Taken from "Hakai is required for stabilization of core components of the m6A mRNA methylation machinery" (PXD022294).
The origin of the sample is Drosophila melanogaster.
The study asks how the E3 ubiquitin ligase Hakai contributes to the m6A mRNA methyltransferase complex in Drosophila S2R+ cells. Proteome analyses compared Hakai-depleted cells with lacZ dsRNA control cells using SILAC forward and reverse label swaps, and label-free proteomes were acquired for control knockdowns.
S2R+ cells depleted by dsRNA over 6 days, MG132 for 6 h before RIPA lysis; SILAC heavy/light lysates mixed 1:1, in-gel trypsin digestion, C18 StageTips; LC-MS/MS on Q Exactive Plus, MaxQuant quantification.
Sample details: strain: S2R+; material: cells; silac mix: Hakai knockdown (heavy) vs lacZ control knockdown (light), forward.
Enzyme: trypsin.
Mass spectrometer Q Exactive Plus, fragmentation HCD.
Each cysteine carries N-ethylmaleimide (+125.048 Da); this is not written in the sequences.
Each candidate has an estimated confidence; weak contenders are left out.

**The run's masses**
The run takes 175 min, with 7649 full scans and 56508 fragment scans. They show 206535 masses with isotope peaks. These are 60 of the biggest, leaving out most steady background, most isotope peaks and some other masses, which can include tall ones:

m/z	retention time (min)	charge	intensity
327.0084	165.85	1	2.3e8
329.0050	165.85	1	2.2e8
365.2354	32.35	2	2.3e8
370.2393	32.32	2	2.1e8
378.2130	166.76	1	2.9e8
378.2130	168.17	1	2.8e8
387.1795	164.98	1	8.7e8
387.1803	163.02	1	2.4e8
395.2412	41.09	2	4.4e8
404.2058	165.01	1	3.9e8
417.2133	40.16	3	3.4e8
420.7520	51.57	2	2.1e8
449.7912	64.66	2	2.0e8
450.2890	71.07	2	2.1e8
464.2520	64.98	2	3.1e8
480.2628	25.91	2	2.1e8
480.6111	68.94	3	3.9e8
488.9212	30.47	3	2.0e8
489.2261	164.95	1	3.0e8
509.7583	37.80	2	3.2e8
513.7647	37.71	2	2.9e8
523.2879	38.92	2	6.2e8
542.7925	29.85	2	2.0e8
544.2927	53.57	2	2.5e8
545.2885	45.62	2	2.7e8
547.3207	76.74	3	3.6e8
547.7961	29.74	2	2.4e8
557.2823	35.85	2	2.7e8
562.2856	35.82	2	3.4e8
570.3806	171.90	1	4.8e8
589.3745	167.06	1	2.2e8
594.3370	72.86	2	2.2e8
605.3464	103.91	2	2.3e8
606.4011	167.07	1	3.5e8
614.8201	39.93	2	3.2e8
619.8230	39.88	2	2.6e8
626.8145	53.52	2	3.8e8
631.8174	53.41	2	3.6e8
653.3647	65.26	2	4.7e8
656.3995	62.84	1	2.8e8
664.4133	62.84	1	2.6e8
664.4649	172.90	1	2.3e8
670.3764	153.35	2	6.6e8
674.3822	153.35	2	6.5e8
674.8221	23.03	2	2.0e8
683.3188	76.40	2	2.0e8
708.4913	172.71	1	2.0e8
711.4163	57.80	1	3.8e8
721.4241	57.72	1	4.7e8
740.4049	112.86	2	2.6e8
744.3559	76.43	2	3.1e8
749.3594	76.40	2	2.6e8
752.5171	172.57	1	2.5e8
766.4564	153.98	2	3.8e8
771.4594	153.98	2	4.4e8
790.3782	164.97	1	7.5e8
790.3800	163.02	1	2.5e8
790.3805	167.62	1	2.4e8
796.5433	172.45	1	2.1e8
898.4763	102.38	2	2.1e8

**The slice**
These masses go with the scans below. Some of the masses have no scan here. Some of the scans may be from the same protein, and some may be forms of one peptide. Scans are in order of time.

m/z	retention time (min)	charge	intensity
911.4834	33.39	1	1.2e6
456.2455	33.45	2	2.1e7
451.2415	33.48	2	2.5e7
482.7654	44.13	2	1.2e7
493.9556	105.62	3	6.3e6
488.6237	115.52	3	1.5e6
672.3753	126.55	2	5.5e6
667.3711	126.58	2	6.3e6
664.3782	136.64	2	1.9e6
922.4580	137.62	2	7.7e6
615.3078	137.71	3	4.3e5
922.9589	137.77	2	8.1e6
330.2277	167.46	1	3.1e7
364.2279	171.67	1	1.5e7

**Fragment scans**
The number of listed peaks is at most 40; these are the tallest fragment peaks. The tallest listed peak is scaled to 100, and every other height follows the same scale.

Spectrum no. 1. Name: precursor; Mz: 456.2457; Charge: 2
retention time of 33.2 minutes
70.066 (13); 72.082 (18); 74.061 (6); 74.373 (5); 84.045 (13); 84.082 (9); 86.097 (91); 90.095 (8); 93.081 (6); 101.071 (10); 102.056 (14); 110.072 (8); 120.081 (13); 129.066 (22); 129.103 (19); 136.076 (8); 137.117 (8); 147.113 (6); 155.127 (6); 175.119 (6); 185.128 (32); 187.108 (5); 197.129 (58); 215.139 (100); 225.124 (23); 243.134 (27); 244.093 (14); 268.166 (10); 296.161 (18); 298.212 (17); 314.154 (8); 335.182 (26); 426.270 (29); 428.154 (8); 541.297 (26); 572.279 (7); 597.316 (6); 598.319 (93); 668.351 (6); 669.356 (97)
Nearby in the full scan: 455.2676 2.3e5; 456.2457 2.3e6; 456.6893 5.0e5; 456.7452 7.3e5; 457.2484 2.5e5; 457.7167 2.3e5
Potential peptides: {"ELAGDQLR(+10.01)": "99%"}
Source protein: Protein misato (mst, O01939)
Identified fragments:
70.066 (13) (?); 72.082 (18) (?); 74.061 (6) (?); 74.373 (5) (?); 84.045 (13) (immonium E-H2O); 84.082 (9) (?); 86.097 (91) (immonium L/I); 90.095 (8) (?); 93.081 (6) (?); 101.071 (10) (immonium Q); 102.056 (14) (a1); 110.072 (8) (?); 120.081 (13) (?); 129.066 (22) (internal AG); 129.103 (19) (?); 136.076 (8) (?); 137.117 (8) (?); 147.113 (6) (?); 155.127 (6) (?); 175.119 (6) (?); 185.128 (32) (y1); 187.108 (5) (?); 197.129 (58) (?); 215.139 (100) (a2); 225.124 (23) (b2-H2O); 243.134 (27) (b2); 244.093 (14) (internal DQ); 268.166 (10) (?); 296.161 (18) (b3-H2O); 298.212 (17) (y2); 314.154 (8) (?); 335.182 (26) (y6^2); 426.270 (29) (y3); 428.154 (8) (?); 541.297 (26) (y4); 572.279 (7) (?); 597.316 (6) (?); 598.319 (93) (y5); 668.351 (6) (?); 669.356 (97) (y6)

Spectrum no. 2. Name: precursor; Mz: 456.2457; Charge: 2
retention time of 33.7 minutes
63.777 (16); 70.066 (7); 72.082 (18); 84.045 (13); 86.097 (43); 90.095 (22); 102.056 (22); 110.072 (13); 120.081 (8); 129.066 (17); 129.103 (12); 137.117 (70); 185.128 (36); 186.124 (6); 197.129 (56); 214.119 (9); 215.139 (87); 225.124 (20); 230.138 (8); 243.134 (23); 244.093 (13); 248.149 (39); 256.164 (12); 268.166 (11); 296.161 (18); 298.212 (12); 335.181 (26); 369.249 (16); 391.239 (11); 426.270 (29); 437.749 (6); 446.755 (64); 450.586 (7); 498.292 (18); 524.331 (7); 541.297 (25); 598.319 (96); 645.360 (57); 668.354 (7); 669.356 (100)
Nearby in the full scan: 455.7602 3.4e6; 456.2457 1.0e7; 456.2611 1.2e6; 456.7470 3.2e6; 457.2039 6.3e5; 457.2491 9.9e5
Same precursor as scan 1 and at about the same time. Recurring here: that scan's b2, y1, y2, y3, y4, y5, y6 and y6^2.
Potential peptides: {"ELAGDQLR(+10.01)": "99%"}
Source protein: Protein misato (mst, O01939)
Identified fragments:
63.777 (16) (?); 70.066 (7) (?); 72.082 (18) (?); 84.045 (13) (immonium E-H2O); 86.097 (43) (immonium L/I); 90.095 (22) (?); 102.056 (22) (a1); 110.072 (13) (?); 120.081 (8) (?); 129.066 (17) (internal AG); 129.103 (12) (?); 137.117 (70) (?); 185.128 (36) (y1); 186.124 (6) (?); 197.129 (56) (?); 214.119 (9) (?); 215.139 (87) (a2); 225.124 (20) (b2-H2O); 230.138 (8) (?); 243.134 (23) (b2); 244.093 (13) (internal DQ); 248.149 (39) (?); 256.164 (12) (?); 268.166 (11) (?); 296.161 (18) (b3-H2O); 298.212 (12) (y2); 335.181 (26) (y6^2); 369.249 (16) (?); 391.239 (11) (?); 426.270 (29) (y3); 437.749 (6) (?); 446.755 (64) (?); 450.586 (7) (?); 498.292 (18) (?); 524.331 (7) (?); 541.297 (25) (y4); 598.319 (96) (y5); 645.360 (57) (?); 668.354 (7) (?); 669.356 (100) (y6)

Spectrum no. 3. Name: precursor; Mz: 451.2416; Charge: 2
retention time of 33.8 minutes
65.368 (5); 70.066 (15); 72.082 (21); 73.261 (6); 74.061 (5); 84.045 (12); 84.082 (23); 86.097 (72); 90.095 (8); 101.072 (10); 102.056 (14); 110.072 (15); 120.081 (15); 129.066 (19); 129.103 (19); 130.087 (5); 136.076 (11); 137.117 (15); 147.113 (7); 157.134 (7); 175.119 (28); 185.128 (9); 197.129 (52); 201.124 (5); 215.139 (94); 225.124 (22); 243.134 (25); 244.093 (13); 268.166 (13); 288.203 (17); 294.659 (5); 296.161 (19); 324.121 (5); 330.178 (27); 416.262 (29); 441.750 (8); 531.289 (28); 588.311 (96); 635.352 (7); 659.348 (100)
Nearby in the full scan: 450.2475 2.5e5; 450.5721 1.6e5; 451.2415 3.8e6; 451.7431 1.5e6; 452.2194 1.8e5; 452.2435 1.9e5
Compared with scan 1, this peptide measures about 10.01 Da lighter. The peaks in common include that scan's b2. Moved by the same mass: that scan's y1 to 175.119, y2 to 288.203, y3 to 416.262, y4 to 531.289, y5 to 588.311.
Potential peptides: {"ELAGDQLR": "99%"}
Source protein: Protein misato (mst, O01939)
Identified fragments:
65.368 (5) (?); 70.066 (15) (?); 72.082 (21) (?); 73.261 (6) (?); 74.061 (5) (?); 84.045 (12) (immonium E-H2O); 84.082 (23) (?); 86.097 (72) (immonium L/I); 90.095 (8) (?); 101.072 (10) (immonium Q); 102.056 (14) (a1); 110.072 (15) (?); 120.081 (15) (?); 129.066 (19) (internal AG); 129.103 (19) (?); 130.087 (5) (?); 136.076 (11) (?); 137.117 (15) (?); 147.113 (7) (?); 157.134 (7) (internal LA-CO); 175.119 (28) (y1); 185.128 (9) (internal LA); 197.129 (52) (?); 201.124 (5) (?); 215.139 (94) (a2); 225.124 (22) (b2-H2O); 243.134 (25) (b2); 244.093 (13) (internal DQ); 268.166 (13) (?); 288.203 (17) (y2); 294.659 (5) (y5^2); 296.161 (19) (b3-H2O); 324.121 (5) (?); 330.178 (27) (y6^2); 416.262 (29) (y3); 441.750 (8) (?); 531.289 (28) (y4); 588.311 (96) (y5); 635.352 (7) (?); 659.348 (100) (y6)

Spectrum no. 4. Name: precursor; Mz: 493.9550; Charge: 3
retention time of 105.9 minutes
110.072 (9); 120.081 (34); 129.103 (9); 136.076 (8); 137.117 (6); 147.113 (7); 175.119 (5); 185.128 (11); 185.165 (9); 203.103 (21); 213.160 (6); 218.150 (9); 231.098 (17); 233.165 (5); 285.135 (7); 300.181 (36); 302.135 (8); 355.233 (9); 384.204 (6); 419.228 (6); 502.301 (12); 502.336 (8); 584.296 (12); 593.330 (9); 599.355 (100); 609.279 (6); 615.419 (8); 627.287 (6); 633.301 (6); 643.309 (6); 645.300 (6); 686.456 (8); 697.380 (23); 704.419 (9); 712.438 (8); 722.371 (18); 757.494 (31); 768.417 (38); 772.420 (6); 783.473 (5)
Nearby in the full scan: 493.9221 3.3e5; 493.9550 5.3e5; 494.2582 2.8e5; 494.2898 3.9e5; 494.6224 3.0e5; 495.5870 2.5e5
Potential peptides: {"K(+8.01)M(+15.99)TAAGLALPFGLR(+10.01)": "99%"}
Source protein: Protein misato (mst, O01939)
Identified fragments:
110.072 (9) (?); 120.081 (34) (immonium F); 129.103 (9) (?); 136.076 (8) (?); 137.117 (6) (?); 147.113 (7) (?); 175.119 (5) (?); 185.128 (11) (y1); 185.165 (9) (?); 203.103 (21) (?); 213.160 (6) (?); 218.150 (9) (?); 231.098 (17) (?); 233.165 (5) (?); 285.135 (7) (?); 300.181 (36) (y5^2); 302.135 (8) (?); 355.233 (9) (y3); 384.204 (6) (?); 419.228 (6) (?); 502.301 (12) (y4); 502.336 (8) (?); 584.296 (12) (b6); 593.330 (9) (?); 599.355 (100) (y5); 609.279 (6) (?); 615.419 (8) (?); 627.287 (6) (?); 633.301 (6) (?); 643.309 (6) (?); 645.300 (6) (?); 686.456 (8) (?); 697.380 (23) (b7); 704.419 (9) (b8-CH4SO); 712.438 (8) (y6); 722.371 (18) (?); 757.494 (31) (?); 768.417 (38) (b8); 772.420 (6) (?); 783.473 (5) (y7)

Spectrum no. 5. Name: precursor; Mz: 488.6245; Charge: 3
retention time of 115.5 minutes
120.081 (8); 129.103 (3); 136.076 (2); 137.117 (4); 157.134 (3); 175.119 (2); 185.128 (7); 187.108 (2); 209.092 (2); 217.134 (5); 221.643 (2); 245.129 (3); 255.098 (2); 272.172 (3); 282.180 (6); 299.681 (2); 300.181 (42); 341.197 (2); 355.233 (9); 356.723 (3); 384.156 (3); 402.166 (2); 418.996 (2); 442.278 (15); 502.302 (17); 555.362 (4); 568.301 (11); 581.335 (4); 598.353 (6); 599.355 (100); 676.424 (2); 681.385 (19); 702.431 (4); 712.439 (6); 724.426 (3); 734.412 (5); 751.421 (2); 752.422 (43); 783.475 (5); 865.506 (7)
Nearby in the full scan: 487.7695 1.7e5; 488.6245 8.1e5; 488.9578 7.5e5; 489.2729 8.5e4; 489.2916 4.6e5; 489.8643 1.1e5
Relative to scan 4, this peptide measures about 15.99 Da lighter. The peaks in common include that scan's y1, y3, y4, y5, y5^2, y6 and y7. Moved by the same mass: scan 4's b6 to 568.301, b7 to 681.385, b8 to 752.422.
Potential peptides: {"K(+8.01)MTAAGLALPFGLR(+10.01)": "99%"}
Source protein: Protein misato (mst, O01939)
Identified fragments:
120.081 (8) (immonium F); 129.103 (3) (?); 136.076 (2) (?); 137.117 (4) (?); 157.134 (3) (?); 175.119 (2) (?); 185.128 (7) (y1); 187.108 (2) (?); 209.092 (2) (?); 217.134 (5) (internal PF-CO); 221.643 (2) (?); 245.129 (3) (internal PF); 255.098 (2) (?); 272.172 (3) (?); 282.180 (6) (internal ALP); 299.681 (2) (?); 300.181 (42) (y5^2); 341.197 (2) (b7^2); 355.233 (9) (y3); 356.723 (3) (y6^2); 384.156 (3) (?); 402.166 (2) (?); 418.996 (2) (?); 442.278 (15) (?); 502.302 (17) (y4); 555.362 (4) (?); 568.301 (11) (b6); 581.335 (4) (?); 598.353 (6) (?); 599.355 (100) (y5); 676.424 (2) (?); 681.385 (19) (b7); 702.431 (4) (?); 712.439 (6) (y6); 724.426 (3) (a8); 734.412 (5) (b8-H2O); 751.421 (2) (?); 752.422 (43) (b8); 783.475 (5) (y7); 865.506 (7) (b9)

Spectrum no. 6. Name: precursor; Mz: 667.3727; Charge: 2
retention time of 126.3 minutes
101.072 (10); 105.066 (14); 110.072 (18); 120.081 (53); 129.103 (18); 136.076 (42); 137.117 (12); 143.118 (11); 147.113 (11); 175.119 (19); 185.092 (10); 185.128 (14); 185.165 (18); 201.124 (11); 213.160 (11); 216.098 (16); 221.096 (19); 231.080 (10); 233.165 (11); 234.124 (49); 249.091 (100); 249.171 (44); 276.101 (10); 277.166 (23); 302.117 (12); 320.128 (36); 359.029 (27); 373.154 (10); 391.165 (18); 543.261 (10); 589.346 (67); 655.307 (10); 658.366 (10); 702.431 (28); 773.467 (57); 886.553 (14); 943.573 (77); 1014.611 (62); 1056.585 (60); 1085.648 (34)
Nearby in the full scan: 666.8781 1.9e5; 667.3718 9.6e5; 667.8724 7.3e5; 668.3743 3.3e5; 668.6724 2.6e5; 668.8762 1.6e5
Potential peptides: {"M(+15.99)TAAGLALPFGLR": "99%"}
Source protein: Protein misato (mst, O01939)
Identified fragments:
101.072 (10) (?); 105.066 (14) (?); 110.072 (18) (?); 120.081 (53) (immonium F); 129.103 (18) (?); 136.076 (42) (?); 137.117 (12) (?); 143.118 (11) (?); 147.113 (11) (?); 175.119 (19) (y1); 185.092 (10) (b2-CH4SO); 185.128 (14) (internal LA); 185.165 (18) (?); 201.124 (11) (?); 213.160 (11) (?); 216.098 (16) (?); 221.096 (19) (a2); 231.080 (10) (b2-H2O); 233.165 (11) (?); 234.124 (49) (?); 249.091 (100) (b2); 249.171 (44) (?); 276.101 (10) (?); 277.166 (23) (?); 302.117 (12) (b3-H2O); 320.128 (36) (b3); 359.029 (27) (?); 373.154 (10) (b4-H2O); 391.165 (18) (b4); 543.261 (10) (b6-H2O); 589.346 (67) (y5); 655.307 (10) (?); 658.366 (10) (precursor-H2O^2); 702.431 (28) (y6); 773.467 (57) (y7); 886.553 (14) (y8); 943.573 (77) (y9); 1014.611 (62) (y10); 1056.585 (60) (?); 1085.648 (34) (y11)

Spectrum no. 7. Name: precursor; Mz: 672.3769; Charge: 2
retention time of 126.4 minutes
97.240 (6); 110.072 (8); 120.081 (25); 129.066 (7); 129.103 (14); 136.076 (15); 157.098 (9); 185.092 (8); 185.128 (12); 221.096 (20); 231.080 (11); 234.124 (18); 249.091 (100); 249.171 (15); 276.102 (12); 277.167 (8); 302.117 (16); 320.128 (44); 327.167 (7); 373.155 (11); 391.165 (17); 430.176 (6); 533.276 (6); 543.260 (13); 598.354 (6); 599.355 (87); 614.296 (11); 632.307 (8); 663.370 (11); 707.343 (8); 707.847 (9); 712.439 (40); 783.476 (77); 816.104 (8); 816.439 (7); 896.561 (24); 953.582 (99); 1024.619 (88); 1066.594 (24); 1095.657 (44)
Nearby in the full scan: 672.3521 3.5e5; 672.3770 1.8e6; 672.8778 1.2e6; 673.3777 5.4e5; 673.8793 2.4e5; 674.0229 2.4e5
Against scan 6, this peptide measures about 10.01 Da heavier. Recurring here: scan 6's b2, b3 and b4. Shifted by that mass: scan 6's y1 to 185.128, y5 to 599.355, y6 to 712.439, y7 to 783.476, y8 to 896.561.
Potential peptides: {"M(+15.99)TAAGLALPFGLR(+10.01)": "99%"}
Source protein: Protein misato (mst, O01939)
Identified fragments:
97.240 (6) (?); 110.072 (8) (?); 120.081 (25) (immonium F); 129.066 (7) (internal AG); 129.103 (14) (?); 136.076 (15) (?); 157.098 (9) (?); 185.092 (8) (b2-CH4SO); 185.128 (12) (y1); 221.096 (20) (a2); 231.080 (11) (b2-H2O); 234.124 (18) (?); 249.091 (100) (b2); 249.171 (15) (?); 276.102 (12) (?); 277.167 (8) (?); 302.117 (16) (b3-H2O); 320.128 (44) (b3); 327.167 (7) (b4-CH4SO); 373.155 (11) (b4-H2O); 391.165 (17) (b4); 430.176 (6) (b5-H2O); 533.276 (6) (?); 543.260 (13) (b6-H2O); 598.354 (6) (?); 599.355 (87) (y5); 614.296 (11) (b7-H2O); 632.307 (8) (b7); 663.370 (11) (precursor-H2O^2); 707.343 (8) (?); 707.847 (9) (?); 712.439 (40) (y6); 783.476 (77) (y7); 816.104 (8) (?); 816.439 (7) (?); 896.561 (24) (y8); 953.582 (99) (y9); 1024.619 (88) (y10); 1066.594 (24) (?); 1095.657 (44) (y11)

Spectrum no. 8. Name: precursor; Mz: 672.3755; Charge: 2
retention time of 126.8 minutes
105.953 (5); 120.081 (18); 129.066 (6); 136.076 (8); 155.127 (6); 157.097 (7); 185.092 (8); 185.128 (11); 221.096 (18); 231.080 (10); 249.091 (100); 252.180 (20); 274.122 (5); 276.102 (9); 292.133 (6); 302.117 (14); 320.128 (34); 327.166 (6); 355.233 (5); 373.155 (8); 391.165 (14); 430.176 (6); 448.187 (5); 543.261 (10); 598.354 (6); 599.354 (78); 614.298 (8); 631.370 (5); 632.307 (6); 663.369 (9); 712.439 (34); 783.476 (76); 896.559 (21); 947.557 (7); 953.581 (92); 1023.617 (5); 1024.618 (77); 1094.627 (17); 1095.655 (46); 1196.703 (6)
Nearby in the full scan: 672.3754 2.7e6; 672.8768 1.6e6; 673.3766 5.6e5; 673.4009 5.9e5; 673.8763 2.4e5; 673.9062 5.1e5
The same precursor as scan 7 and at about the same time. The peaks in common include scan 7's y1, y5, y6, y7, y8, y9, y10 and y11.
Potential peptides: {"M(+15.99)TAAGLALPFGLR(+10.01)": "99%"}
Source protein: Protein misato (mst, O01939)
Identified fragments:
105.953 (5) (?); 120.081 (18) (immonium F); 129.066 (6) (internal AG); 136.076 (8) (?); 155.127 (6) (?); 157.097 (7) (?); 185.092 (8) (b2-CH4SO); 185.128 (11) (y1); 221.096 (18) (a2); 231.080 (10) (b2-H2O); 249.091 (100) (b2); 252.180 (20) (?); 274.122 (5) (?); 276.102 (9) (?); 292.133 (6) (a3); 302.117 (14) (b3-H2O); 320.128 (34) (b3); 327.166 (6) (b4-CH4SO); 355.233 (5) (y3); 373.155 (8) (b4-H2O); 391.165 (14) (b4); 430.176 (6) (b5-H2O); 448.187 (5) (b5); 543.261 (10) (b6-H2O); 598.354 (6) (?); 599.354 (78) (y5); 614.298 (8) (b7-H2O); 631.370 (5) (?); 632.307 (6) (b7); 663.369 (9) (precursor-H2O^2); 712.439 (34) (y6); 783.476 (76) (y7); 896.559 (21) (y8); 947.557 (7) (?); 953.581 (92) (y9); 1023.617 (5) (?); 1024.618 (77) (y10); 1094.627 (17) (?); 1095.655 (46) (y11); 1196.703 (6) (y12)

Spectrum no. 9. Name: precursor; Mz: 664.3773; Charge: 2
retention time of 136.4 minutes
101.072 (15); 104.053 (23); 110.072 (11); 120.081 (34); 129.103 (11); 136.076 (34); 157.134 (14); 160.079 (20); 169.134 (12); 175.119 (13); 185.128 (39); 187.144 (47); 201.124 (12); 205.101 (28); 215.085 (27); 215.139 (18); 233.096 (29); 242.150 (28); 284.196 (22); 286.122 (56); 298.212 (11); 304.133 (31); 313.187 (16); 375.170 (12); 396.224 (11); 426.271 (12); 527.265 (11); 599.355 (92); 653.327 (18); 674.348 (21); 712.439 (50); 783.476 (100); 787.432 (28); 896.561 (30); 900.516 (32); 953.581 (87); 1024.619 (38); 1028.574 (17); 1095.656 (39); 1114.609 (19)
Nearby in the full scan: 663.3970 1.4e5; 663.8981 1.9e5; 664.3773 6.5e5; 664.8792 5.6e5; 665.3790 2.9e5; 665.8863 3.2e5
Relative to scan 8, this peptide measures about 16.00 Da lighter. The peaks in common include scan 8's y1, y5, y6, y7, y8, y9, y10 and y11. Shifted by that mass: that scan's b2 to 233.096, b3 to 304.133, b4 to 375.170.
Potential peptides: {"MTAAGLALPFGLR(+10.01)": "99%"}
Source protein: Protein misato (mst, O01939)
Identified fragments:
101.072 (15) (?); 104.053 (23) (immonium M); 110.072 (11) (?); 120.081 (34) (immonium F); 129.103 (11) (?); 136.076 (34) (?); 157.134 (14) (?); 160.079 (20) (?); 169.134 (12) (?); 175.119 (13) (?); 185.128 (39) (y1); 187.144 (47) (?); 201.124 (12) (?); 205.101 (28) (a2); 215.085 (27) (b2-H2O); 215.139 (18) (?); 233.096 (29) (b2); 242.150 (28) (internal AGL); 284.196 (22) (?); 286.122 (56) (b3-H2O); 298.212 (11) (y2); 304.133 (31) (b3); 313.187 (16) (internal AAGL); 375.170 (12) (b4); 396.224 (11) (?); 426.271 (12) (?); 527.265 (11) (b6-H2O); 599.355 (92) (y5); 653.327 (18) (?); 674.348 (21) (?); 712.439 (50) (y6); 783.476 (100) (y7); 787.432 (28) (?); 896.561 (30) (y8); 900.516 (32) (?); 953.581 (87) (y9); 1024.619 (38) (y10); 1028.574 (17) (?); 1095.656 (39) (y11); 1114.609 (19) (?)

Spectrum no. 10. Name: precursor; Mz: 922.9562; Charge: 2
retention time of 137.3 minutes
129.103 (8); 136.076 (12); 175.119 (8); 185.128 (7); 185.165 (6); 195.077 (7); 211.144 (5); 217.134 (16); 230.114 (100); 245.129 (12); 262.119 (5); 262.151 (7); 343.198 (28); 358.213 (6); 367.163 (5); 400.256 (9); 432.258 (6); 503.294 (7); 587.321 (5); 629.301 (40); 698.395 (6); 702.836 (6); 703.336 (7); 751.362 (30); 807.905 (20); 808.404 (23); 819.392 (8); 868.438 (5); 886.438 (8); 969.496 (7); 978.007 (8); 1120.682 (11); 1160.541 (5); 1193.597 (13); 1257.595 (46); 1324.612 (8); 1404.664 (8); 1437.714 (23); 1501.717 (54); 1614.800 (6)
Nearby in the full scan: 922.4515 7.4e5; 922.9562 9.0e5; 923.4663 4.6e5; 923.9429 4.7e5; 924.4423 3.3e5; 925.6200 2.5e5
Potential peptides: {"TQLPFPYEM(+15.99)FAAGISR isolated at M+1": "99%"}
Source protein: Protein misato (mst, O01939)
Identified fragments:
129.103 (8) (?); 136.076 (12) (immonium Y); 175.119 (8) (y1); 185.128 (7) (?); 185.165 (6) (?); 195.077 (7) (?); 211.144 (5) (internal LP); 217.134 (16) (internal PF-CO); 230.114 (100) (b2); 245.129 (12) (internal PF); 262.119 (5) (?); 262.151 (7) (y2); 343.198 (28) (b3); 358.213 (6) (y3-NH3); 367.163 (5) (?); 400.256 (9) (?); 432.258 (6) (y4); 503.294 (7) (y5); 587.321 (5) (b5); 629.301 (40) (y11^2); 698.395 (6) (?); 702.836 (6) (y12^2); 703.336 (7) (y12^2 iso1); 751.362 (30) (y13^2); 807.905 (20) (y14^2); 808.404 (23) (y14^2 iso1); 819.392 (8) (?); 868.438 (5) (y8); 886.438 (8) (?); 969.496 (7) (?); 978.007 (8) (?); 1120.682 (11) (?); 1160.541 (5) (y10); 1193.597 (13) (y11-CH4SO); 1257.595 (46) (y11); 1324.612 (8) (?); 1404.664 (8) (y12); 1437.714 (23) (y13-CH4SO); 1501.717 (54) (y13); 1614.800 (6) (y14)

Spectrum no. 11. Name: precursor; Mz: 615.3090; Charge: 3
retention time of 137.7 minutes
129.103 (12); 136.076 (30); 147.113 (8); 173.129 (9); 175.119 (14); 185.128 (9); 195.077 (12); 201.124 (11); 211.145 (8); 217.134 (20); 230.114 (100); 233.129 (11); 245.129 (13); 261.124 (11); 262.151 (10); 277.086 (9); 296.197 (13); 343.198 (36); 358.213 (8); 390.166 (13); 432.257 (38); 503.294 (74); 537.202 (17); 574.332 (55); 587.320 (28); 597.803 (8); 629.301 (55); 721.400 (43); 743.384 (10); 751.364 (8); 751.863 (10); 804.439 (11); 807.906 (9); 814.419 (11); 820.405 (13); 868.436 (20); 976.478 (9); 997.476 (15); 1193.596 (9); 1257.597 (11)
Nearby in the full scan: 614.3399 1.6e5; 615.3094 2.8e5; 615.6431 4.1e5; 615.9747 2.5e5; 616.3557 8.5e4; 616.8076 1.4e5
Potential peptides: {"TQLPFPYEM(+15.99)FAAGISR": "99%"}
Source protein: Protein misato (mst, O01939)
Identified fragments:
129.103 (12) (?); 136.076 (30) (immonium Y); 147.113 (8) (?); 173.129 (9) (internal IS-CO); 175.119 (14) (y1); 185.128 (9) (?); 195.077 (12) (?); 201.124 (11) (internal IS); 211.145 (8) (internal LP); 217.134 (20) (internal PF-CO); 230.114 (100) (b2); 233.129 (11) (internal PY-CO); 245.129 (13) (internal PF); 261.124 (11) (internal PY); 262.151 (10) (y2); 277.086 (9) (internal EM(+15.99)); 296.197 (13) (?); 343.198 (36) (b3); 358.213 (8) (y3-NH3); 390.166 (13) (internal PYE); 432.257 (38) (y4); 503.294 (74) (y5); 537.202 (17) (internal PYEM(+15.99)); 574.332 (55) (y6); 587.320 (28) (b5); 597.803 (8) (?); 629.301 (55) (y11^2); 721.400 (43) (y7); 743.384 (10) (?); 751.364 (8) (y13^2); 751.863 (10) (y13^2 iso1); 804.439 (11) (y8-CH4SO); 807.906 (9) (y14^2); 814.419 (11) (?); 820.405 (13) (?); 868.436 (20) (y8); 976.478 (9) (b8); 997.476 (15) (y9); 1193.596 (9) (y11-CH4SO); 1257.597 (11) (y11)

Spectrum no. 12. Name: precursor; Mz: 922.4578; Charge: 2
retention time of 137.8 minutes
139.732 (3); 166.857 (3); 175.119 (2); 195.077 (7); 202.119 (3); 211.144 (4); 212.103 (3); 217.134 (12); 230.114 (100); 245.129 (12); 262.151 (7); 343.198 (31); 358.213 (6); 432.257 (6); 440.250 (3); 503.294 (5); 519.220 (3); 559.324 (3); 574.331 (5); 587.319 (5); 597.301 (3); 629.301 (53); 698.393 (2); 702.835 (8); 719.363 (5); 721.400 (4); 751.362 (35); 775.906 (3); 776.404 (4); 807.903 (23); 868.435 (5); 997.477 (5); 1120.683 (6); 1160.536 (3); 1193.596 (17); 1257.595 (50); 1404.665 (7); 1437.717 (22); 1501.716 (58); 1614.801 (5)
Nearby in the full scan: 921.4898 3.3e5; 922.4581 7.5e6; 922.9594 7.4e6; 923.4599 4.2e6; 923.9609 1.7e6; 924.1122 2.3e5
Same neutral mass as scan 11, at another charge and at about the same time. Recurring here: that scan's y6, y7, y8, y9, y11, y11^2, y13^2 and y14^2.
Potential peptides: {"TQLPFPYEM(+15.99)FAAGISR": "99%"}
Source protein: Protein misato (mst, O01939)
Identified fragments:
139.732 (3) (?); 166.857 (3) (?); 175.119 (2) (y1); 195.077 (7) (?); 202.119 (3) (a2); 211.144 (4) (internal LP); 212.103 (3) (b2-H2O); 217.134 (12) (internal PF-CO); 230.114 (100) (b2); 245.129 (12) (internal PF); 262.151 (7) (y2); 343.198 (31) (b3); 358.213 (6) (y3-NH3); 432.257 (6) (y4); 440.250 (3) (b4); 503.294 (5) (y5); 519.220 (3) (?); 559.324 (3) (a5); 574.331 (5) (y6); 587.319 (5) (b5); 597.301 (3) (y11-CH4SO^2); 629.301 (53) (y11^2); 698.393 (2) (?); 702.835 (8) (y12^2); 719.363 (5) (y13-CH4SO^2); 721.400 (4) (y7); 751.362 (35) (y13^2); 775.906 (3) (y14-CH4SO^2); 776.404 (4) (y14-CH4SO^2 iso1); 807.903 (23) (y14^2); 868.435 (5) (y8); 997.477 (5) (y9); 1120.683 (6) (?); 1160.536 (3) (y10); 1193.596 (17) (y11-CH4SO); 1257.595 (50) (y11); 1404.665 (7) (y12); 1437.717 (22) (y13-CH4SO); 1501.716 (58) (y13); 1614.801 (5) (y14)

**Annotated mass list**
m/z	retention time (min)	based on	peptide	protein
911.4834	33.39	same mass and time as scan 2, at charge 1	ELAGDQLR(+10.01)	mst
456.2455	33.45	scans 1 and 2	ELAGDQLR(+10.01)	mst
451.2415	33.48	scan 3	ELAGDQLR	mst
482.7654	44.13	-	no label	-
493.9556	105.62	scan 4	K(+8.01)M(+15.99)TAAGLALPFGLR(+10.01)	mst
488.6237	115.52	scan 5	K(+8.01)MTAAGLALPFGLR(+10.01)	mst
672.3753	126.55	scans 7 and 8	M(+15.99)TAAGLALPFGLR(+10.01)	mst
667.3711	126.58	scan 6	M(+15.99)TAAGLALPFGLR	mst
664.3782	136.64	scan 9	MTAAGLALPFGLR(+10.01)	mst
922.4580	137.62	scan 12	TQLPFPYEM(+15.99)FAAGISR	mst
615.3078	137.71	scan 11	TQLPFPYEM(+15.99)FAAGISR	mst
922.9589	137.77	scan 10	TQLPFPYEM(+15.99)FAAGISR isolated at M+1	mst
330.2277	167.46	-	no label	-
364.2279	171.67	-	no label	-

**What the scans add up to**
- Scans 1, 2, 3, 4, 5, 6, 7, 8, 9, 10, 11 and 12: 4 peptides of Protein misato (mst, O01939). These scans cover residues 367-380, 431-438 and 475-490 of its 574 residues.